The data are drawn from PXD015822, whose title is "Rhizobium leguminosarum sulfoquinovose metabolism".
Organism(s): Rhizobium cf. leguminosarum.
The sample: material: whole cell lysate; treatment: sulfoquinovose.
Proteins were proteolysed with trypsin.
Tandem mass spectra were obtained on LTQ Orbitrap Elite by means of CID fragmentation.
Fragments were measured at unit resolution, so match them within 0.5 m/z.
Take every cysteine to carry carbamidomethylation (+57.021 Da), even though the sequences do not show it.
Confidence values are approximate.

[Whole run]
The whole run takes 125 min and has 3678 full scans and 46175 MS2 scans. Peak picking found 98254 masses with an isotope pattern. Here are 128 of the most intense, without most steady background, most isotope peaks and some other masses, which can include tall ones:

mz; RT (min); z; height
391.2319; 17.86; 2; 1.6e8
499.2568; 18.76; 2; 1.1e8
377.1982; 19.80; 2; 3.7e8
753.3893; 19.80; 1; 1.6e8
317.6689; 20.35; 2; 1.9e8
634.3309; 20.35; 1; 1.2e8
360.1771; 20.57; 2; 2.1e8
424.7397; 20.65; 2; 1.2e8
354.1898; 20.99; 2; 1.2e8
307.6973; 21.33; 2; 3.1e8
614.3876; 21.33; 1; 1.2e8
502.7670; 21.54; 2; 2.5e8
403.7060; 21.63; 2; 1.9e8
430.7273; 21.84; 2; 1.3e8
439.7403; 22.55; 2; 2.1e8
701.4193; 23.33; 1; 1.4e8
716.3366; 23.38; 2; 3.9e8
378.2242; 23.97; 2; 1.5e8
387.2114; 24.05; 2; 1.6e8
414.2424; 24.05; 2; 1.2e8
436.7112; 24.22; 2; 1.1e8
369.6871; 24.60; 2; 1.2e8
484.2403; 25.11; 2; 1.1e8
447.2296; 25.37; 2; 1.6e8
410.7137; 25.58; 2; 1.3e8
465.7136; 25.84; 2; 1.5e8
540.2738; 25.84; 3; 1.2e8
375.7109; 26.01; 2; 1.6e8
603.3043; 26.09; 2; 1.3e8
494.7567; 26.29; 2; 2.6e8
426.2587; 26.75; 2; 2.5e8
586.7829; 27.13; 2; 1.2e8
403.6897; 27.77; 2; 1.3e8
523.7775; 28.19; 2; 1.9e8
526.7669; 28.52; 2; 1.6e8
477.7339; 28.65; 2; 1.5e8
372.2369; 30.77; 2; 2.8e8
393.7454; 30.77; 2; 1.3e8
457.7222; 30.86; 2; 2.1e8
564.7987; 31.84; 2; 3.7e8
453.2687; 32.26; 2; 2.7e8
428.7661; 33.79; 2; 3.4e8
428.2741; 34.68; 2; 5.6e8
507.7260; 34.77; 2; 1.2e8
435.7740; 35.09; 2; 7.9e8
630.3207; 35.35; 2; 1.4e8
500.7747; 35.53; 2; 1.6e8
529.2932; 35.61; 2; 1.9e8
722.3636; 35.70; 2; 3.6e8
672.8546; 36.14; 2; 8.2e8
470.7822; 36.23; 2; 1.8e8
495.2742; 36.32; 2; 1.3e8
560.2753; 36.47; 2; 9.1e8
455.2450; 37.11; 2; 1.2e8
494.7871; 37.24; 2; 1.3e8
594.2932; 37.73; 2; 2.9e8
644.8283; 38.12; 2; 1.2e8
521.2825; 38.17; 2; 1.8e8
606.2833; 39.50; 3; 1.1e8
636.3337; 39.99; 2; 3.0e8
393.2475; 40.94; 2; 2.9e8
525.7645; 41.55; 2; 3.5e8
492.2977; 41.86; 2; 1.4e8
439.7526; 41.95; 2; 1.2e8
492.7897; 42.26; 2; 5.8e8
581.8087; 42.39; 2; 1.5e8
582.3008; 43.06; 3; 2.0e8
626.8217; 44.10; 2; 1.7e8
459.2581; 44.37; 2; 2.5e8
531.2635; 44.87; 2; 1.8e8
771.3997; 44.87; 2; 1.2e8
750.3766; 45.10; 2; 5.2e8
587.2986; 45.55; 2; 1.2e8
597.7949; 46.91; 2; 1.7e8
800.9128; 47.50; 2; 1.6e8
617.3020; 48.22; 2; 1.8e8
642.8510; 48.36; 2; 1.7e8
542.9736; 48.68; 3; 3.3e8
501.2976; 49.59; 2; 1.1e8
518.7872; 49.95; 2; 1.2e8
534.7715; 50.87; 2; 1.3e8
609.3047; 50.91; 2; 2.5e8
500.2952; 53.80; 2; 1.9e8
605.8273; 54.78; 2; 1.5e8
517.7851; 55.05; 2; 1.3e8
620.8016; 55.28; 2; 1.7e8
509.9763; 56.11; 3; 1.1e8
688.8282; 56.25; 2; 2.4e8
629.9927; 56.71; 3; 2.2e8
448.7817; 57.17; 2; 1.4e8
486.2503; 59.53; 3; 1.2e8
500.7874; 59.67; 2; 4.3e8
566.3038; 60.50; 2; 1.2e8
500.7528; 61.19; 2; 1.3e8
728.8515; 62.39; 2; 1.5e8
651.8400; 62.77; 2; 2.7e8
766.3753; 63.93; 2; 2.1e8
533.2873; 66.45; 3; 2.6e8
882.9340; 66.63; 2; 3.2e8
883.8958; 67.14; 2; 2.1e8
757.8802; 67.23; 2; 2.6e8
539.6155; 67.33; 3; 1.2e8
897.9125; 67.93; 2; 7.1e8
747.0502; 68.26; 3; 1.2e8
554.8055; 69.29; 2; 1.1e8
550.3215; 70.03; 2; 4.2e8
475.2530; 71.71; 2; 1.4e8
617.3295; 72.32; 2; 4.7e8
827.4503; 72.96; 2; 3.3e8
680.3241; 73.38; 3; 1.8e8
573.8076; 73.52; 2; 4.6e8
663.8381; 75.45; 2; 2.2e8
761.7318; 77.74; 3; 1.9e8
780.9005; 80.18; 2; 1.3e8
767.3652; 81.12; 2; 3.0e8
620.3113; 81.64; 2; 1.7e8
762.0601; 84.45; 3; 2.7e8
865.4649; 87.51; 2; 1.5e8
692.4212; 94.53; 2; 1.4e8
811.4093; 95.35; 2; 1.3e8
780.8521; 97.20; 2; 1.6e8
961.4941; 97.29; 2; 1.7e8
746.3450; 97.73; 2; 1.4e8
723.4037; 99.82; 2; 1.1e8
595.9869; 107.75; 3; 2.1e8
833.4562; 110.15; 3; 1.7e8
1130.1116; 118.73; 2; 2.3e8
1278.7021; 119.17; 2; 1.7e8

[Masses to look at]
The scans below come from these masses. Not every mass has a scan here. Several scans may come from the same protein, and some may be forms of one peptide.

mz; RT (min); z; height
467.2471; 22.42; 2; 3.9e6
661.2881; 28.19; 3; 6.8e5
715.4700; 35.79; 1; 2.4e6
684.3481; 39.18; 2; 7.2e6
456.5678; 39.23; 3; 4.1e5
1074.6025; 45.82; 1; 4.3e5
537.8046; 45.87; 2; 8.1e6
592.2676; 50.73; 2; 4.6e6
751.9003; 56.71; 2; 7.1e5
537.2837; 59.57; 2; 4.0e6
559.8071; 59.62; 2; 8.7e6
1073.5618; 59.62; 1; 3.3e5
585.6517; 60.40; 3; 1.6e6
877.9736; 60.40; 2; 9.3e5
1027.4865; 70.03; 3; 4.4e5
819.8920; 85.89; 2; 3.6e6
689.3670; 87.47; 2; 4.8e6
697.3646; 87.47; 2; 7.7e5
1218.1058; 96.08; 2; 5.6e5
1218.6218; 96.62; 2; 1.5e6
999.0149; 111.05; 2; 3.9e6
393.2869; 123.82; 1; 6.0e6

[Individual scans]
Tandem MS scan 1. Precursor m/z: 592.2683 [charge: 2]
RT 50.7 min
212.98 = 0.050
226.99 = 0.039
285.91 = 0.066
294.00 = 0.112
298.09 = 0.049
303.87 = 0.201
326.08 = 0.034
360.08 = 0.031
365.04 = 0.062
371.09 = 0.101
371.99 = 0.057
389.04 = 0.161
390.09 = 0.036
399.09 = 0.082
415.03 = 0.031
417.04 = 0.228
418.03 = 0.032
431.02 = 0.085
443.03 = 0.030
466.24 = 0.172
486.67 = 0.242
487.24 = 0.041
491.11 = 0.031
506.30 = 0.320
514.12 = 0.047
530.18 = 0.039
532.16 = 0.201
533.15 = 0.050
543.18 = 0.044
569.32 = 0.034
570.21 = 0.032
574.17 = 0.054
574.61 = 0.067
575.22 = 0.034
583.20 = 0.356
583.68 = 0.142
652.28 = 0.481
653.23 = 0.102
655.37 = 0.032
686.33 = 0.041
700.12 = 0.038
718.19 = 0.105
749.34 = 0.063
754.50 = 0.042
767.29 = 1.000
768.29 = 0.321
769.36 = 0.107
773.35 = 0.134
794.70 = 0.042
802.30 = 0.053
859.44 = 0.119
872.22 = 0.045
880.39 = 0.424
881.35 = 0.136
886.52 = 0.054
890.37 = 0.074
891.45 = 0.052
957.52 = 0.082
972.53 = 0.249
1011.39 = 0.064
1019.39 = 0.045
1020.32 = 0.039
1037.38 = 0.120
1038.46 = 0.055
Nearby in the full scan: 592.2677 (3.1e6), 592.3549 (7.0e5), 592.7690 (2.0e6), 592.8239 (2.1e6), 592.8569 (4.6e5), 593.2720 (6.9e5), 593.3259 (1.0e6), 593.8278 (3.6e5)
Fragment annotation:
y2: 294.00
y3: 365.04
y4: 466.24
y5^2: 298.09
y6: 652.28
y7: 767.29
y8: 880.39
y9: 1011.39
y9^2: 506.30
b4: 417.04
b5: 532.16
b7: 718.19
b9: 890.37
b10: 1037.38
y7-18: 749.34
b4-18: 399.09
b5-18: 514.12
b7-18: 700.12
b9-18: 872.22
b10-18: 1019.39
a4: 389.04
precursor-18^2: 583.20
b4 13C: 418.03
b5 13C: 533.15
y6 13C: 653.23
y7 13C: 768.29
y8 13C: 881.35
b9 13C: 891.45
b10 13C: 1038.46
Ranking:
1) GDMLDGETAFK (confidence 99%)
Source protein: Alanine--tRNA ligase (alaS, A0A179BU67, Rhizobium leguminosarum)

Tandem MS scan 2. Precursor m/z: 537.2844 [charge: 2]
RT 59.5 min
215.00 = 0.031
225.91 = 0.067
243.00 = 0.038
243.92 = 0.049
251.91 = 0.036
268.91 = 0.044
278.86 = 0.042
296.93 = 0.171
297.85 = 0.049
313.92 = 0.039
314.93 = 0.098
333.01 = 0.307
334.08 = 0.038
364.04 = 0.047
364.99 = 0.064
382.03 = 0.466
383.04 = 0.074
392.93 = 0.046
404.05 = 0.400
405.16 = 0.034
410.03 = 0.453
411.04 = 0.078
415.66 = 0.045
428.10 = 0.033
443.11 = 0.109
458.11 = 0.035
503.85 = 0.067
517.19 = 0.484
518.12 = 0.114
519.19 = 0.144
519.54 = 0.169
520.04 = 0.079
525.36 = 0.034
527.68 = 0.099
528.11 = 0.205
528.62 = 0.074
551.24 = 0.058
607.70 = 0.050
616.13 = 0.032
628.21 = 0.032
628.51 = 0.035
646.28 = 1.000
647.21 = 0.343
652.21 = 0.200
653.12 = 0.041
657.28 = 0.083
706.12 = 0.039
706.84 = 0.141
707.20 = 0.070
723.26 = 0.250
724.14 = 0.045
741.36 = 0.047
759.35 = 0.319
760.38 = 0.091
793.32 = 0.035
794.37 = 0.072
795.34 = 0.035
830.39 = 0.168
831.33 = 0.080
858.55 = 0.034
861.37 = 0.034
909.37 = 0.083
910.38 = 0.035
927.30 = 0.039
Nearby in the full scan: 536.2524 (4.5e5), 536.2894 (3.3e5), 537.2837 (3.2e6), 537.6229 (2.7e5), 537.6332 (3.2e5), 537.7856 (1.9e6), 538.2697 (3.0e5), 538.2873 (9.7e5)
Fragment annotation:
y2: 333.01
y3: 404.05
y4: 517.19
y5: 646.28
y6: 759.35
y7: 830.39
y7^2: 415.66
b2: 243.92
b3: 314.93
b4: 428.10
b8: 927.30
y5-18: 628.21
b2-18: 225.91
b3-18: 296.93
b4-18: 410.03
b6-18: 652.21
b7-18: 723.26
b8-18: 909.37
precursor-18^2: 528.11
y3 13C: 405.16
y4 13C: 518.12
y5 13C: 647.21
y6 13C: 760.38
y7 13C: 831.33
Ranking:
1) ENAIELAWK (confidence 99%)
Source protein: Alanine--tRNA ligase (alaS, A0A179BU67, Rhizobium leguminosarum)

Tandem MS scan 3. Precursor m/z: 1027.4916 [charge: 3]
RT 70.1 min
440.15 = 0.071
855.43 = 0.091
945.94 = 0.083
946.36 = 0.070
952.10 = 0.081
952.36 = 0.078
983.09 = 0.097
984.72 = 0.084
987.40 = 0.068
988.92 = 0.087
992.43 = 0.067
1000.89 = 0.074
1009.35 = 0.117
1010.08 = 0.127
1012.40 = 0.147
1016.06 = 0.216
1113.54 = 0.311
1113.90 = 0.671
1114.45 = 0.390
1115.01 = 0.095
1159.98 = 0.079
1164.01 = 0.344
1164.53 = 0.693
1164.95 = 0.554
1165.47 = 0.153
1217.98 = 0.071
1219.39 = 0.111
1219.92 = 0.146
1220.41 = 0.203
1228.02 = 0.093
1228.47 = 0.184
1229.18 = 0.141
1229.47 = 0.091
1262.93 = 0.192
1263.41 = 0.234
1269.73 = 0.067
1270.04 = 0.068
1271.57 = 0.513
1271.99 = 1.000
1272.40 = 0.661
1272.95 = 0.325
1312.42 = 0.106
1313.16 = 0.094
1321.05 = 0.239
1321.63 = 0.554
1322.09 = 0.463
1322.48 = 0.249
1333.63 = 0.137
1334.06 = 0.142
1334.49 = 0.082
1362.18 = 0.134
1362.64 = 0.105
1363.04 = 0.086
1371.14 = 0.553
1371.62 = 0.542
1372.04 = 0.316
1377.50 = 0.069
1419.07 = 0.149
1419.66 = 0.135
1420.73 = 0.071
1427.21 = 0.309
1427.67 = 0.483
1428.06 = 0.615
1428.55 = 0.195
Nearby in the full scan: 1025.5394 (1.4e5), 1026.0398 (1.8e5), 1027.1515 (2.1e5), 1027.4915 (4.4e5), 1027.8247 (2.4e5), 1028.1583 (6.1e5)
Fragment annotation:
y22^2: 1113.90
y23^2: 1164.01
y24^2: 1228.47
y25^2: 1271.99
y26^2: 1321.05
y28^2: 1427.21
y28^3: 952.10
b4: 440.15
b8: 855.43
b9: 952.36
b25^2: 1270.04
b26^2: 1313.16
b18-18^2 or y28-18^3: 945.94
Ranking:
1) VQIVVSQTPFYGESGGQMGDTGVISSDHGK (confidence 90%)
Source protein: Alanine--tRNA ligase (alaS, A0A179BU67, Rhizobium leguminosarum)

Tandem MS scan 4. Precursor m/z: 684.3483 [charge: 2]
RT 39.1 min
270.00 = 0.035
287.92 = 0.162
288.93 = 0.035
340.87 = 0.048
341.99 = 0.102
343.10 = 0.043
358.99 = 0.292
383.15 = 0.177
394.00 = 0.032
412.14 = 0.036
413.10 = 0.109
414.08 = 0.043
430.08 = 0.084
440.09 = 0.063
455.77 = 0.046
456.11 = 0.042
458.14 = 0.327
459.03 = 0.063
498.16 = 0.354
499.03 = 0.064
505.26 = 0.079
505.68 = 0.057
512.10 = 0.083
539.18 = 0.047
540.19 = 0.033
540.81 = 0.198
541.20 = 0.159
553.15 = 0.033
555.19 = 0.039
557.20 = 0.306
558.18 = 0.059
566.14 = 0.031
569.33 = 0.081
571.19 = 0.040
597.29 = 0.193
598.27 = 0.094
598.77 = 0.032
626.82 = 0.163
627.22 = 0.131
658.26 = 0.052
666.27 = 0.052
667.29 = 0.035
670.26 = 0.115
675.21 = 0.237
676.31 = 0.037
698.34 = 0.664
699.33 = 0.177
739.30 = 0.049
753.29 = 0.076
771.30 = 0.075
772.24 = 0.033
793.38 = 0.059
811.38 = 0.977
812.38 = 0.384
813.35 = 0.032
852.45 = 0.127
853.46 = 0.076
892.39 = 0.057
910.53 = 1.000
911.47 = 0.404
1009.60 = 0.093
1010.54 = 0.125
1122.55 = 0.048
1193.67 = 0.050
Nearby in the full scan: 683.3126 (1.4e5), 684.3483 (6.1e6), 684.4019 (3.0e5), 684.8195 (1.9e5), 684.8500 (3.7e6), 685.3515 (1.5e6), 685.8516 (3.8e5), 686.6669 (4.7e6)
Fragment annotation:
y3: 383.15
y4: 498.16
y5: 597.29
y6: 698.34
y7: 811.38
y8: 910.53
y8^2: 455.77
y9: 1009.60
y9^2: 505.26
y10^2: 540.81
y12^2: 626.82
b3: 287.92
b4: 358.99
b5: 458.14
b6: 557.20
b7: 670.26
b8: 771.30
b11: 1122.55
b12: 1193.67
y7-18: 793.38
y8-18: 892.39
b3-18: 270.00
b5-18: 440.09
b6-18: 539.18
b8-18: 753.29
b9-18: 852.45
a5: 430.08
precursor-18^2: 675.21
b5 13C: 459.03
y4 13C: 499.03
b6 13C: 558.18
y6 13C: 699.33
b8 13C: 772.24
y7 13C: 812.38
b9-18 13C: 853.46
y8 13C: 911.47
Ranking:
1) DGDAVVLTVDHAR (confidence 99%)
Source protein: Alanine--tRNA ligase (alaS, A0A179BU67, Rhizobium leguminosarum)

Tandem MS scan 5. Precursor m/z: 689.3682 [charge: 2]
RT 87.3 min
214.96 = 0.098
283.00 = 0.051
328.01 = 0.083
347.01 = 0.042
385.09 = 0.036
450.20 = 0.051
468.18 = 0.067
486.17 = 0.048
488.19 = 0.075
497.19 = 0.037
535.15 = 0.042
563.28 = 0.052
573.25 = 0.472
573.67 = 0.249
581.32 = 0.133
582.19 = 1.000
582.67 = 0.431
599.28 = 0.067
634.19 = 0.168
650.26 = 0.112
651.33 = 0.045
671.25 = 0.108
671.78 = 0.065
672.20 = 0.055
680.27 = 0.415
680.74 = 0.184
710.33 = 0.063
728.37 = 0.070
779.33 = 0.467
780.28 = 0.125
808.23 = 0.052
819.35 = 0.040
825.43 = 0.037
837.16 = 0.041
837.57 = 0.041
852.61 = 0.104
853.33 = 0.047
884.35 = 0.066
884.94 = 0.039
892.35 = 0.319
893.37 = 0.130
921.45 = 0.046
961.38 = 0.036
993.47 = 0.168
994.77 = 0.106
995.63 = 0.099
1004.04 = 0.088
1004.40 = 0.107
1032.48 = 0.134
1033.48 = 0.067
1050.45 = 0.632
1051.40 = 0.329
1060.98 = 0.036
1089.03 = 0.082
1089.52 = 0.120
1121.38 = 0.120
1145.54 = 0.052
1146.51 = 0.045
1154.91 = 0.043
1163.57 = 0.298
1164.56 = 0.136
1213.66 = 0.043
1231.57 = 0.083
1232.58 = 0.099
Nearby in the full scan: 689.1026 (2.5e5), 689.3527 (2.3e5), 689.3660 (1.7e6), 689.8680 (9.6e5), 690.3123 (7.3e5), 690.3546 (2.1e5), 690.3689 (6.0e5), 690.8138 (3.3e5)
Fragment annotation:
y5: 535.15
y6: 650.26
y7: 779.33
y8: 892.35
y9: 993.47
y9^2: 497.19
y10: 1050.45
y11: 1163.57
y11^2: 582.19
b2: 214.96
b4: 385.09
b5: 486.17
b6: 599.28
b7: 728.37
b12: 1231.57
y10-18: 1032.48
y11-18: 1145.54
y11-18^2: 573.25
b5-18: 468.18
b6-18: 581.32
b7-18: 710.33
b8-18: 825.43
b12-18: 1213.66
precursor-18^2: 680.27
y6 13C: 651.33
y7 13C: 780.28
y8 13C: 893.37
y10 13C: 1051.40
y11 13C: 1164.56
Ranking:
1) TLIGTIEDTMGVK (confidence 99%)
Source protein: Alanine--tRNA ligase (alaS, A0A179BU67, Rhizobium leguminosarum)

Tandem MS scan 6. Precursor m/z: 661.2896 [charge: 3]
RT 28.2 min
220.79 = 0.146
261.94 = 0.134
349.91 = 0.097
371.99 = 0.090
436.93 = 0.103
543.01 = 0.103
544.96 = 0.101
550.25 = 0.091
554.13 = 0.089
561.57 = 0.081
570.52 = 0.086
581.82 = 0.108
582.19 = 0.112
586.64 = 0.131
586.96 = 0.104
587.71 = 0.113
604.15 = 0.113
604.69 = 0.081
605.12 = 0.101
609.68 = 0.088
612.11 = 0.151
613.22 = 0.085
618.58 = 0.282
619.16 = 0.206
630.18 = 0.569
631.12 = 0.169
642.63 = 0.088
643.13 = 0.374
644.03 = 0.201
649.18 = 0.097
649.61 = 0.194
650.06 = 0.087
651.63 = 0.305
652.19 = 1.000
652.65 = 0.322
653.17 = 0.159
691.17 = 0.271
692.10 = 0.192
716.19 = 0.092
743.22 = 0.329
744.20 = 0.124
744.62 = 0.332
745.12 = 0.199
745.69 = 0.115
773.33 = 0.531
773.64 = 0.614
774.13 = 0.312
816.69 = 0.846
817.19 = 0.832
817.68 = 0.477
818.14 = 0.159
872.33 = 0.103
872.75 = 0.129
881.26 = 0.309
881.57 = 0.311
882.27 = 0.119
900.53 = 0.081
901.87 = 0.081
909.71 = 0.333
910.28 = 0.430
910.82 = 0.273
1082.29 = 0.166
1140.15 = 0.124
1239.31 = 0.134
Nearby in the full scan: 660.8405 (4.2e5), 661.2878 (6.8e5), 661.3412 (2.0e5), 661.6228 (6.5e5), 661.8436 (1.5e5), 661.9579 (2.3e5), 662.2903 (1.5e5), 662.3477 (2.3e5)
Fragment annotation:
y5: 543.01
y6: 630.18
y7: 743.22
y12^2: 586.64
y13^2: 652.19
y14^2: 716.19
y15^2: 744.62
y16^2: 773.64
y17^2: 816.69
y18^2: 881.57
y19^2: 910.28
b13: 1239.31
y6 13C: 631.12
y7 13C: 744.20
Ranking:
1) YGESGGQMGDTGVISSDHGK (confidence 99%)
Source protein: Alanine--tRNA ligase (alaS, A0A179BU67, Rhizobium leguminosarum)

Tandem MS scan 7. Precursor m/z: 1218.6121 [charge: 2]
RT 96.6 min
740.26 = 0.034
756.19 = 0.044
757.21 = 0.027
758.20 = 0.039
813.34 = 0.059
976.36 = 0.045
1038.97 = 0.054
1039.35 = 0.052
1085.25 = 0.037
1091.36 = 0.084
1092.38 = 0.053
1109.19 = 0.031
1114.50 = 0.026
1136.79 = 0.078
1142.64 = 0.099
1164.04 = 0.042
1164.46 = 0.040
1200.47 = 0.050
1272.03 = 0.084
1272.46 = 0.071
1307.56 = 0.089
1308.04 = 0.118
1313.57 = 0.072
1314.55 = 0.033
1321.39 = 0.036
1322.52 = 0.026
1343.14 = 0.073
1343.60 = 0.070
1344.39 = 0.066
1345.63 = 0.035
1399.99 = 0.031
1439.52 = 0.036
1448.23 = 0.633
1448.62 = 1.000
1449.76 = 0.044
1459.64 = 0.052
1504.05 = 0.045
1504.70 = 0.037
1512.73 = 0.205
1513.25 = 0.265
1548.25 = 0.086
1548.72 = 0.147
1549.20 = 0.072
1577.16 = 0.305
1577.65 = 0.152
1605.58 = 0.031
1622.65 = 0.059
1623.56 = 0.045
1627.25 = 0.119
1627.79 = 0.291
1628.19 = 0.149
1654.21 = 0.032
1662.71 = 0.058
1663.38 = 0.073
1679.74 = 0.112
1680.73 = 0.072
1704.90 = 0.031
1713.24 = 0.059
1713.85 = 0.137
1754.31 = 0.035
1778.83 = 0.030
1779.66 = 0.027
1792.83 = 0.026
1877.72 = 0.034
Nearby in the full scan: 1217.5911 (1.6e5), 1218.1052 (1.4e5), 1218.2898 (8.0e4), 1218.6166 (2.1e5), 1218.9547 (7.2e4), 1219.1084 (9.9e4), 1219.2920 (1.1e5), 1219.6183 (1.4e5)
Fragment annotation:
y11: 1114.50
y14: 1459.64
y17: 1792.83
b7: 756.19
b9: 976.36
b10: 1091.36
b12: 1321.39
b17: 1778.83
b18: 1877.72
a11: 1164.46
y16 or b16: 1679.74
b7 13C: 757.21
b10 13C: 1092.38
b12 13C: 1322.52
b17 13C: 1779.66
Ranking:
1) HGATEFLGYDTETAEGVVQAIVK selected as M+1 (confidence 90%)
Source protein: Alanine--tRNA ligase (alaS, A0A179BU67, Rhizobium leguminosarum)

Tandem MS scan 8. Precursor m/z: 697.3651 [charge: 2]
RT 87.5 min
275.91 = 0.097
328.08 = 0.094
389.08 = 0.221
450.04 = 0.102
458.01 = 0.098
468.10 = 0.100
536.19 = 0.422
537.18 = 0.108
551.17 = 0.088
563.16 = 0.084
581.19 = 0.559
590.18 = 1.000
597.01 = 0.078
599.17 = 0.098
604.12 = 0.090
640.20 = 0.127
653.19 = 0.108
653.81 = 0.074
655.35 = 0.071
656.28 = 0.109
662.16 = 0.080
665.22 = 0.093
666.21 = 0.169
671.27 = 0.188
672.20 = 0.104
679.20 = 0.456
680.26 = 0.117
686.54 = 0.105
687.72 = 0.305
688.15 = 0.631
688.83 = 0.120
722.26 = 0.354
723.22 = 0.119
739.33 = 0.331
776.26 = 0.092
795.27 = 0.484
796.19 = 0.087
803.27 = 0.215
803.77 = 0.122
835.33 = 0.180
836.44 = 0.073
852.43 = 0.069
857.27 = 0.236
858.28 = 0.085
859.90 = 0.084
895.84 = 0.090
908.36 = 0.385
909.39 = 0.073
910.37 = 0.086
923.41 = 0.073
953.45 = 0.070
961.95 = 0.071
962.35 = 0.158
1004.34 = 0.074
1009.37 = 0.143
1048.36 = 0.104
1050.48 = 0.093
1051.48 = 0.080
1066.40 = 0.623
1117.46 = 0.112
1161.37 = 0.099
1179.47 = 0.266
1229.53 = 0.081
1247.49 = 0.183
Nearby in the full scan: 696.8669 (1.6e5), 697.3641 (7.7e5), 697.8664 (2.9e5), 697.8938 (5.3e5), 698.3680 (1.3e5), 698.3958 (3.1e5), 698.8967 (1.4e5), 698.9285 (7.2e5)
Compared with scan 5, the neutral mass is about 15.99 Da heavier. Recurring here: scan 5's b6. Moved by the same mass: that scan's b12 to 1247.49, y5 to 551.17, y6 to 666.21, y7 to 795.27, y8 to 908.36.
Fragment annotation:
y4: 450.04
y5: 551.17
y6: 666.21
y7: 795.27
y8: 908.36
y9: 1009.37
y10: 1066.40
y11: 1179.47
y11^2: 590.18
b3: 328.08
b6: 599.17
b12: 1247.49
y10-18: 1048.36
b5-18: 468.10
b12-18: 1229.53
b6-18 or y11-18^2: 581.19
precursor-18^2: 688.15
y7 13C: 796.19
y8 13C: 909.39
Ranking:
1) TLIGTIEDTM[Oxidation]GVK (confidence 99%)
Source protein: Alanine--tRNA ligase (alaS, A0A179BU67, Rhizobium leguminosarum)

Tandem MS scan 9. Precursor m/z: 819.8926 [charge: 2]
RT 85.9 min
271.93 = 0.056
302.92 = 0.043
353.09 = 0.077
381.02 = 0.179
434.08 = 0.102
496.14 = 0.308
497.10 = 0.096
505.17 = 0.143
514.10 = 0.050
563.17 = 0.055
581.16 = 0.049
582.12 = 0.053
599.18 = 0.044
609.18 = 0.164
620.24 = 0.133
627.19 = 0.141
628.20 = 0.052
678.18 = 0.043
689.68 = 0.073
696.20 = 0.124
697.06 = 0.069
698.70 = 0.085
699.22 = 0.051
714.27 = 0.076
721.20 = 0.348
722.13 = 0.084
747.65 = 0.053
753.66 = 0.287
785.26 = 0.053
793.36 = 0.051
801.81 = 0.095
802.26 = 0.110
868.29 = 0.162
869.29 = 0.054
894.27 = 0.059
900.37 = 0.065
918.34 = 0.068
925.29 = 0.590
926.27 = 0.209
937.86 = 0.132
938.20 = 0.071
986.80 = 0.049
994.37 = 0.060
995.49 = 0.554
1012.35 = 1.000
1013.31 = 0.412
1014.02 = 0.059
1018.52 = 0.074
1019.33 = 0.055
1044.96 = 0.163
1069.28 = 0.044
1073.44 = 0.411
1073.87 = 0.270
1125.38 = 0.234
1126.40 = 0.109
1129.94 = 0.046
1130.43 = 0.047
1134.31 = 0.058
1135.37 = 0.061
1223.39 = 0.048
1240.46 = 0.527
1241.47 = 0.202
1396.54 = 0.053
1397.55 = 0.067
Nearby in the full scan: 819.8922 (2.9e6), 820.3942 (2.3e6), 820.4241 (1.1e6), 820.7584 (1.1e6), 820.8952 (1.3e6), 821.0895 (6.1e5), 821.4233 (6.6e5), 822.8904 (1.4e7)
Fragment annotation:
y3: 434.08
y4: 505.17
y5: 620.24
y6: 721.20
y7: 868.29
y8: 925.29
y9: 1012.35
y10: 1125.38
y10^2: 563.17
y11: 1240.46
y13: 1396.54
y13^2: 698.70
b5: 514.10
b6: 627.19
b7: 714.27
b9: 918.34
b11: 1134.31
y9-18: 994.37
y11-17: 1223.39
b4-18: 381.02
b5-18: 496.14
b6-18: 609.18
b7-18: 696.20
b9-18: 900.37
a6: 599.18
b5-18 13C: 497.10
b6 13C: 628.20
b7-18 13C: 697.06
y6 13C: 722.13
y7 13C: 869.29
y8 13C: 926.27
y9 13C: 1013.31
y10 13C: 1126.40
y11 13C: 1241.47
Ranking:
1) EIGVDISGFTDAMQR (confidence 99%)
Source protein: Alanine--tRNA ligase (alaS, A0A179BU67, Rhizobium leguminosarum)

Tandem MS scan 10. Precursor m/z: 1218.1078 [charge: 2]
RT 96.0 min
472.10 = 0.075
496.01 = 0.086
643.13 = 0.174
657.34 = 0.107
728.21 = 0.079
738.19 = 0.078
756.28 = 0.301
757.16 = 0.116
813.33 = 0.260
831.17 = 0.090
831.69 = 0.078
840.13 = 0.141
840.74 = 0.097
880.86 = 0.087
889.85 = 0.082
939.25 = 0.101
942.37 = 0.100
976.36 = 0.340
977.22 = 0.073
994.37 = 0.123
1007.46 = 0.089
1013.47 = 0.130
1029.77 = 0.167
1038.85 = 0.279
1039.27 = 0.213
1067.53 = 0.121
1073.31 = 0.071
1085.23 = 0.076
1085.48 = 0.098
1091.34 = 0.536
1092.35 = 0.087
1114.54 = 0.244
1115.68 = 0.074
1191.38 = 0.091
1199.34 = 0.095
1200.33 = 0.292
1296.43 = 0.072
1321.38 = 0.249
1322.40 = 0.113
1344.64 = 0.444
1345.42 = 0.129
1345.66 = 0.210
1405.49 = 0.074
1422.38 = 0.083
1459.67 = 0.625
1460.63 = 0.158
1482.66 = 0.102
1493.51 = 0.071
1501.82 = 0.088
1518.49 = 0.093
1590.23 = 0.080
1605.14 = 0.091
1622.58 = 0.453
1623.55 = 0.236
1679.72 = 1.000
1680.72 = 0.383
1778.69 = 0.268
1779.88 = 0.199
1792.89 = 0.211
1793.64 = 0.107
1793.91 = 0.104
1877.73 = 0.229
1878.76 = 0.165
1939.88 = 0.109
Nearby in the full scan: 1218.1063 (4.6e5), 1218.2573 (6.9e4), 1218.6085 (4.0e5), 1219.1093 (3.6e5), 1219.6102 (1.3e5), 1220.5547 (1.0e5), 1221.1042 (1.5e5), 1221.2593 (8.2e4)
Fragment annotation:
y6: 657.34
y9: 942.37
y10: 1013.47
y11: 1114.54
y13: 1344.64
y14: 1459.67
y16: 1679.72
y17: 1792.89
y18: 1939.88
y20^2: 1085.48
b5: 496.01
b6: 643.13
b7: 756.28
b9: 976.36
b10: 1091.34
b12: 1321.38
b13: 1422.38
b14: 1493.51
b17: 1778.69
b17^2: 889.85
b18: 1877.73
b20^2: 1038.85
b7-18: 738.19
b10-18: 1073.31
b13-17: 1405.49
a7: 728.21
b8 or y8: 813.33
b15 or y15: 1622.58
b7 13C: 757.16
b9 13C: 977.22
b10 13C: 1092.35
y11 13C: 1115.68
b12 13C: 1322.40
y14 13C: 1460.63
y16 13C: 1680.72
b17 13C: 1779.88
b18 13C: 1878.76
Ranking:
1) HGATEFLGYDTETAEGVVQAIVK (confidence 99%)
Source protein: Alanine--tRNA ligase (alaS, A0A179BU67, Rhizobium leguminosarum)

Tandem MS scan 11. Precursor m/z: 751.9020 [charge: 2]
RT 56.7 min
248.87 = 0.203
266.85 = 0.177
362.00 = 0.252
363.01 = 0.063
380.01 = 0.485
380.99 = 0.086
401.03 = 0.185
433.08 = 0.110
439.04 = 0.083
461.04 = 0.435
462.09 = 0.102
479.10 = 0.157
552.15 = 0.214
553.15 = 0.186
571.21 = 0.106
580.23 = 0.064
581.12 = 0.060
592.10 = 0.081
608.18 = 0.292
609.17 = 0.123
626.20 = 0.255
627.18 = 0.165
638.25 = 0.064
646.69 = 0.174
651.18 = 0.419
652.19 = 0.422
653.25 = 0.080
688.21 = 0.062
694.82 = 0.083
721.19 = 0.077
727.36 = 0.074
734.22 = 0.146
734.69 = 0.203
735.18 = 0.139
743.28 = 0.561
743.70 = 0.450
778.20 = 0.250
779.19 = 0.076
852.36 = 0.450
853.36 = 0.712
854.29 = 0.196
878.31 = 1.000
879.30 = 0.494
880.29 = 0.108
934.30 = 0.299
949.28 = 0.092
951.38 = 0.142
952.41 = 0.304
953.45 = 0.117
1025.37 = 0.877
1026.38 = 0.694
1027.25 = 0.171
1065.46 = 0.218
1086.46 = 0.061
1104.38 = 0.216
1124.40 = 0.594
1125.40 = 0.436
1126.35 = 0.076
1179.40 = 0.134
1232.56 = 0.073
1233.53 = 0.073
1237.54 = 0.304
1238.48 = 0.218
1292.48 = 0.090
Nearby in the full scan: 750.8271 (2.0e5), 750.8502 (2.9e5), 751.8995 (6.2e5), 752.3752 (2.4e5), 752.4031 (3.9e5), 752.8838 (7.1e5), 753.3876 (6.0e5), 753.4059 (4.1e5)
Fragment annotation: -
Ranking: not identified

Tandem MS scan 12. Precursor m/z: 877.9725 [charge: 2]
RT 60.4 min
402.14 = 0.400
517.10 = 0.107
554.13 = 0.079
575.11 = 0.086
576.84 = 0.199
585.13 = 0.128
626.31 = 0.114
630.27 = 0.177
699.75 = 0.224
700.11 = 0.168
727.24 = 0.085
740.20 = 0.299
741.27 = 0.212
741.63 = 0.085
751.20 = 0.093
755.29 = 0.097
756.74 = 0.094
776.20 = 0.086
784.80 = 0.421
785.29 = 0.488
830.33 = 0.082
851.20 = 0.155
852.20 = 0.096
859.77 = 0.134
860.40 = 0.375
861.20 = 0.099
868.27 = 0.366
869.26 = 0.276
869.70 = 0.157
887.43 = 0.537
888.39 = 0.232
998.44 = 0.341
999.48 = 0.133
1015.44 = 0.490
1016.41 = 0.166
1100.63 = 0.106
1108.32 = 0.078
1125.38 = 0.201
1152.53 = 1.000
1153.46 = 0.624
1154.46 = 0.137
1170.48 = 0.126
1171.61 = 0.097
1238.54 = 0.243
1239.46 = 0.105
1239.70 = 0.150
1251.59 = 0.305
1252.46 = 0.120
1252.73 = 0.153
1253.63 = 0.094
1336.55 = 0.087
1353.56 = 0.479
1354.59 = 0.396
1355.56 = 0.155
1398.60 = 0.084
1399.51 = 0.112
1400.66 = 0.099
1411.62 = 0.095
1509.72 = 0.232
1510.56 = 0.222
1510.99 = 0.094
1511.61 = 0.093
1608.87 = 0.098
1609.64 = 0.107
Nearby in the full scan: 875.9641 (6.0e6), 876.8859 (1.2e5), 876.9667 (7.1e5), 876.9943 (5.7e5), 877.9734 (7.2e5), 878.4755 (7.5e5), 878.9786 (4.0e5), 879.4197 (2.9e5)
Fragment annotation:
y4: 402.14
y5: 517.10
y6: 630.27
y8: 830.33
y9: 887.43
y10: 1015.44
y11: 1152.53
y11^2: 576.84
y12: 1251.59
y12^2: 626.31
y13: 1398.60
y13^2: 699.75
y15^2: 785.29
b7: 740.20
b8: 868.27
b11: 1125.38
b12: 1238.54
b13: 1353.56
b15: 1509.72
b15^2: 755.29
b16: 1608.87
b6-18: 585.13
b8-17: 851.20
b11-17: 1108.32
b11-18^2: 554.13
b13-17: 1336.55
a6: 575.11
y10-17 or a10: 998.44
b8-17 13C: 852.20
y9 13C: 888.39
y10 13C: 1016.41
y11 13C: 1153.46
b12 13C: 1239.46
y12 13C: 1252.46
b13 13C: 1354.59
b15 13C: 1510.56
Ranking:
1) GEGLFVHQGTVIDGVVK (confidence 99%)
Source protein: Alanine--tRNA ligase (alaS, A0A179BU67, Rhizobium leguminosarum)

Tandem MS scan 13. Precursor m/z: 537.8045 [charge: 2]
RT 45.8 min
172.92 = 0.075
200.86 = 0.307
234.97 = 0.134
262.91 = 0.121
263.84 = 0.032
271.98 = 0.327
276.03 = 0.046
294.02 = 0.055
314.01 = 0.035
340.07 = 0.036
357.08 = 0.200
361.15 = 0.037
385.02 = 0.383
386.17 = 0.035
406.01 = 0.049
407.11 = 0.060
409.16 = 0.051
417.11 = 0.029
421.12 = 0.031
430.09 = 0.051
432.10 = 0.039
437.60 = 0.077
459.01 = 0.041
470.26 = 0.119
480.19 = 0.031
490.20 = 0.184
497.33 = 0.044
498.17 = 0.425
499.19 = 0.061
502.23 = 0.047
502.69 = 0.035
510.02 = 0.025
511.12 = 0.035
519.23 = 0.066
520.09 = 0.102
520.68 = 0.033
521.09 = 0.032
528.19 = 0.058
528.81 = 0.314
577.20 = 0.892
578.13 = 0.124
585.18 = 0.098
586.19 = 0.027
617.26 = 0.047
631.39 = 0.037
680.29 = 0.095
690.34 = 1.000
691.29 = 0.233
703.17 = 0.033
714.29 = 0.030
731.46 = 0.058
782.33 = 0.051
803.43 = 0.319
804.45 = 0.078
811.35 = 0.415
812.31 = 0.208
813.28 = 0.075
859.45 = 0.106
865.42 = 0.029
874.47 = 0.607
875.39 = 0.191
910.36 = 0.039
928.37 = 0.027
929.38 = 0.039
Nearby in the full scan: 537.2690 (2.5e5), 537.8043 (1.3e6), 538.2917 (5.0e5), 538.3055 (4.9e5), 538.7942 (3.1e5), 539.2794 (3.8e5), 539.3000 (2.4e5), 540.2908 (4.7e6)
Fragment annotation:
y3: 361.15
y4: 490.20
y5: 577.20
y6: 690.34
y7: 803.43
y8: 874.47
y9^2: 502.23
b2: 200.86
b3: 271.98
b4: 385.02
b5: 498.17
b6: 585.18
b7: 714.29
b9: 928.37
b5-18: 480.19
b9-18: 910.36
a2: 172.92
a4: 357.08
a5: 470.26
precursor-18^2: 528.81
b4 13C: 386.17
b5 13C: 499.19
y5 13C: 578.13
b6 13C: 586.19
y6 13C: 691.29
y7 13C: 804.45
y8 13C: 875.39
Ranking:
1) AEALISETLK (confidence 99%)
Source protein: Alanine--tRNA ligase (alaS, A0A179BU67, Rhizobium leguminosarum)

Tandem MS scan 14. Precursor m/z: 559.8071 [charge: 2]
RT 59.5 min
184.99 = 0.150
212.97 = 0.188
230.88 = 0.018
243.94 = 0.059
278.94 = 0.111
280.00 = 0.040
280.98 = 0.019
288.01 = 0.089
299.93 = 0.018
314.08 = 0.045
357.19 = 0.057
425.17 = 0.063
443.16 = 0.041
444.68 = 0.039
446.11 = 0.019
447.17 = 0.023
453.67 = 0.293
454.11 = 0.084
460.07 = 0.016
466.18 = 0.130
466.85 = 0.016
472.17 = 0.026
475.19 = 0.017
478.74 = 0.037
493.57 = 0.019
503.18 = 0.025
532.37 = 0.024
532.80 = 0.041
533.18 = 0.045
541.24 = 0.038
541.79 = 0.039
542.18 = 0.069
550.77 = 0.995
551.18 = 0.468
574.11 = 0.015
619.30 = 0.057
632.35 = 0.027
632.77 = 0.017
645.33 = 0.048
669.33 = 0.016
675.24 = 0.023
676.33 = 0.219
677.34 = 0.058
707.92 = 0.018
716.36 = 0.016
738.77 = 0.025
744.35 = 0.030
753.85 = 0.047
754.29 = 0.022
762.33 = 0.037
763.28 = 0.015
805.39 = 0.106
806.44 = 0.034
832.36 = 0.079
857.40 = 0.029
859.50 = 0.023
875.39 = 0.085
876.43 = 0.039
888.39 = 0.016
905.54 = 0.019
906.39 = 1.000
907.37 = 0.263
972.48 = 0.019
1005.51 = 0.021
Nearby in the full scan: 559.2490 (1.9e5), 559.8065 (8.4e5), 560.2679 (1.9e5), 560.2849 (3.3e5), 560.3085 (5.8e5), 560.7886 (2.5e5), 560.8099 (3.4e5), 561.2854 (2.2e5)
Fragment annotation:
y3: 357.19
y4: 472.17
y6: 676.33
y7: 805.39
y8: 906.39
y8^2: 453.67
y9: 1005.51
y9^2: 503.18
b2: 212.97
b3: 314.08
b4: 443.16
b7: 762.33
b8: 875.39
b9: 972.48
b4-18: 425.17
b7-18: 744.35
b8-18: 857.40
a2: 184.99
precursor-18^2: 550.77
y6 13C: 677.34
b7 13C: 763.28
y7 13C: 806.44
b8 13C: 876.43
y8 13C: 907.37
Ranking:
1) LVTEGFDLPK (confidence 99%)
Source protein: Alanine--tRNA ligase (alaS, A0A179BU67, Rhizobium leguminosarum)

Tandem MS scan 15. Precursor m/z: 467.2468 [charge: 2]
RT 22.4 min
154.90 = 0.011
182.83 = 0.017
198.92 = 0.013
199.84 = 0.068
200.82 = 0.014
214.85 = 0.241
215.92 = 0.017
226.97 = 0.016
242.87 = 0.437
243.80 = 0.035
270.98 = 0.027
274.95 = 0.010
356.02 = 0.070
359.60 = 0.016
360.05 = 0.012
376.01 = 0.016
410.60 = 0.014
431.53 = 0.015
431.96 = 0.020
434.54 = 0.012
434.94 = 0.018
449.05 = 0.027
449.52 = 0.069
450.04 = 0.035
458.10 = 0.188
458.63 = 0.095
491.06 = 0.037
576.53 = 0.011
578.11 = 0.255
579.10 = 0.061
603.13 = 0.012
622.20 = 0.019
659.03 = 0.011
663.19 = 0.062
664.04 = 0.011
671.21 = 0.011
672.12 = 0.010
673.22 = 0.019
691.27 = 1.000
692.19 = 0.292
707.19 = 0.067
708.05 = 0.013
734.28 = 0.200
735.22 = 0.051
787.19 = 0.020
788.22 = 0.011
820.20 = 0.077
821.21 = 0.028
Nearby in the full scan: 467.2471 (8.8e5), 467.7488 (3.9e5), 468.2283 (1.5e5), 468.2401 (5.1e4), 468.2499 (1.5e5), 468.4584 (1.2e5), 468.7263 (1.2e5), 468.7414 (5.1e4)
Fragment annotation:
y4: 491.06
y5: 578.11
y6: 691.27
y7: 820.20
b2: 242.87
b3: 356.02
b7: 787.19
a2: 214.85
precursor-18^2: 458.10
y5 13C: 579.10
y6 13C: 692.19
b7 13C: 788.22
y7 13C: 821.21
Ranking:
1) IEISDTQK (confidence 99%)
Source protein: Alanine--tRNA ligase (alaS, A0A179BU67, Rhizobium leguminosarum)

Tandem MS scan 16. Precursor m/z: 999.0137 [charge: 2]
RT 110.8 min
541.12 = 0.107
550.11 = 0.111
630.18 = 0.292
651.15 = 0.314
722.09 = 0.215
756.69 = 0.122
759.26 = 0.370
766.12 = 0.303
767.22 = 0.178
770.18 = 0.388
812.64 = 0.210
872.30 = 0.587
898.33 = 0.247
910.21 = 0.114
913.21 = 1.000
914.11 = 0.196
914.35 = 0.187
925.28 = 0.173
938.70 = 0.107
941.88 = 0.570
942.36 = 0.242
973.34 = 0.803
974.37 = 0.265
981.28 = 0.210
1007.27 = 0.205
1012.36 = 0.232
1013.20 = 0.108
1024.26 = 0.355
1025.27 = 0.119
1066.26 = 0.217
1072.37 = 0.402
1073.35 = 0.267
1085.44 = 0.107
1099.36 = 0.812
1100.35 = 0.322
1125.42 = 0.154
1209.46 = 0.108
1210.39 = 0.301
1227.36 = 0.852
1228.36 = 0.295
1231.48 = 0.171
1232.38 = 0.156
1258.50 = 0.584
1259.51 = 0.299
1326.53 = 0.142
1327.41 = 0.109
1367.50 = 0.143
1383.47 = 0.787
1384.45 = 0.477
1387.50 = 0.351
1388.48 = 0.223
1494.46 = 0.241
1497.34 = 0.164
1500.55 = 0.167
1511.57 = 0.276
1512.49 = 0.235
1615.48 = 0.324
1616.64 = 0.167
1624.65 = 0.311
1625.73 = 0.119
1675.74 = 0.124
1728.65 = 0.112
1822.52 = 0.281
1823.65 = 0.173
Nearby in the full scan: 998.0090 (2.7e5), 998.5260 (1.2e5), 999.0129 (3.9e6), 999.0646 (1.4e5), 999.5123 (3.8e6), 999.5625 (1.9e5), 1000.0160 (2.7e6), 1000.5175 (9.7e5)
Fragment annotation:
y4: 550.11
y5: 651.15
y6: 766.12
y7: 913.21
y8: 1012.36
y9: 1099.36
y10: 1227.36
y11: 1326.53
y12: 1383.47
y13: 1511.57
y13^2: 756.69
y14: 1624.65
y14^2: 812.64
b8: 770.18
b9: 898.33
b12: 1231.48
b16: 1675.74
y10-18: 1209.46
y10-17: 1210.39
y6 13C: 767.22
y7 13C: 914.11
y8 13C: 1013.20
y9 13C: 1100.35
y10 13C: 1228.36
b12 13C: 1232.38
y11 13C: 1327.41
y12 13C: 1384.45
y13 13C: 1512.49
y14 13C: 1625.73
Ranking:
1) MAAVLQGVQSVFDTDLFR (confidence 99%)
Source protein: Alanine--tRNA ligase (alaS, A0A179BU67, Rhizobium leguminosarum)

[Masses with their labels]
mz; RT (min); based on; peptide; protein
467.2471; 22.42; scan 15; IEISDTQK; alaS
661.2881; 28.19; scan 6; YGESGGQMGDTGVISSDHGK; alaS
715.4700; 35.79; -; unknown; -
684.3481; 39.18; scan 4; DGDAVVLTVDHAR; alaS
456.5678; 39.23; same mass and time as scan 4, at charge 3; DGDAVVLTVDHAR; alaS
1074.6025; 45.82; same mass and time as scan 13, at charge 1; AEALISETLK; alaS
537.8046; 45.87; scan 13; AEALISETLK; alaS
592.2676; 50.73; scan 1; GDMLDGETAFK; alaS
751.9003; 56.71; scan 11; unknown; -
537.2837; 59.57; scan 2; ENAIELAWK; alaS
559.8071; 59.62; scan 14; LVTEGFDLPK; alaS
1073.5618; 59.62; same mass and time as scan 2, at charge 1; ENAIELAWK; alaS
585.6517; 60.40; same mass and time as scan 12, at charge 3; GEGLFVHQGTVIDGVVK; alaS
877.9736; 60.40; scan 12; GEGLFVHQGTVIDGVVK; alaS
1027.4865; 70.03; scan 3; VQIVVSQTPFYGESGGQMGDTGVISSDHGK; alaS
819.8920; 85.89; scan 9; EIGVDISGFTDAMQR; alaS
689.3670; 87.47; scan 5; TLIGTIEDTMGVK; alaS
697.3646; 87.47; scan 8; TLIGTIEDTM[Oxidation]GVK; alaS
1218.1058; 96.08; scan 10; HGATEFLGYDTETAEGVVQAIVK; alaS
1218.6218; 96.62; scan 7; HGATEFLGYDTETAEGVVQAIVK selected as M+1; alaS
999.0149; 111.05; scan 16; MAAVLQGVQSVFDTDLFR; alaS
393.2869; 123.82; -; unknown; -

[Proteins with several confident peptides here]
- Scans 1, 2, 3, 4, 5, 6, 7, 8, 9, 10, 12, 13, 14, 15 and 16: 13 peptides of Alanine--tRNA ligase (alaS, A0A179BU67, Rhizobium leguminosarum). These scans cover residues 104-122, 234-264, 342-351, 378-388, 408-422, 450-472, 486-523 and 525-554 of its 884 residues.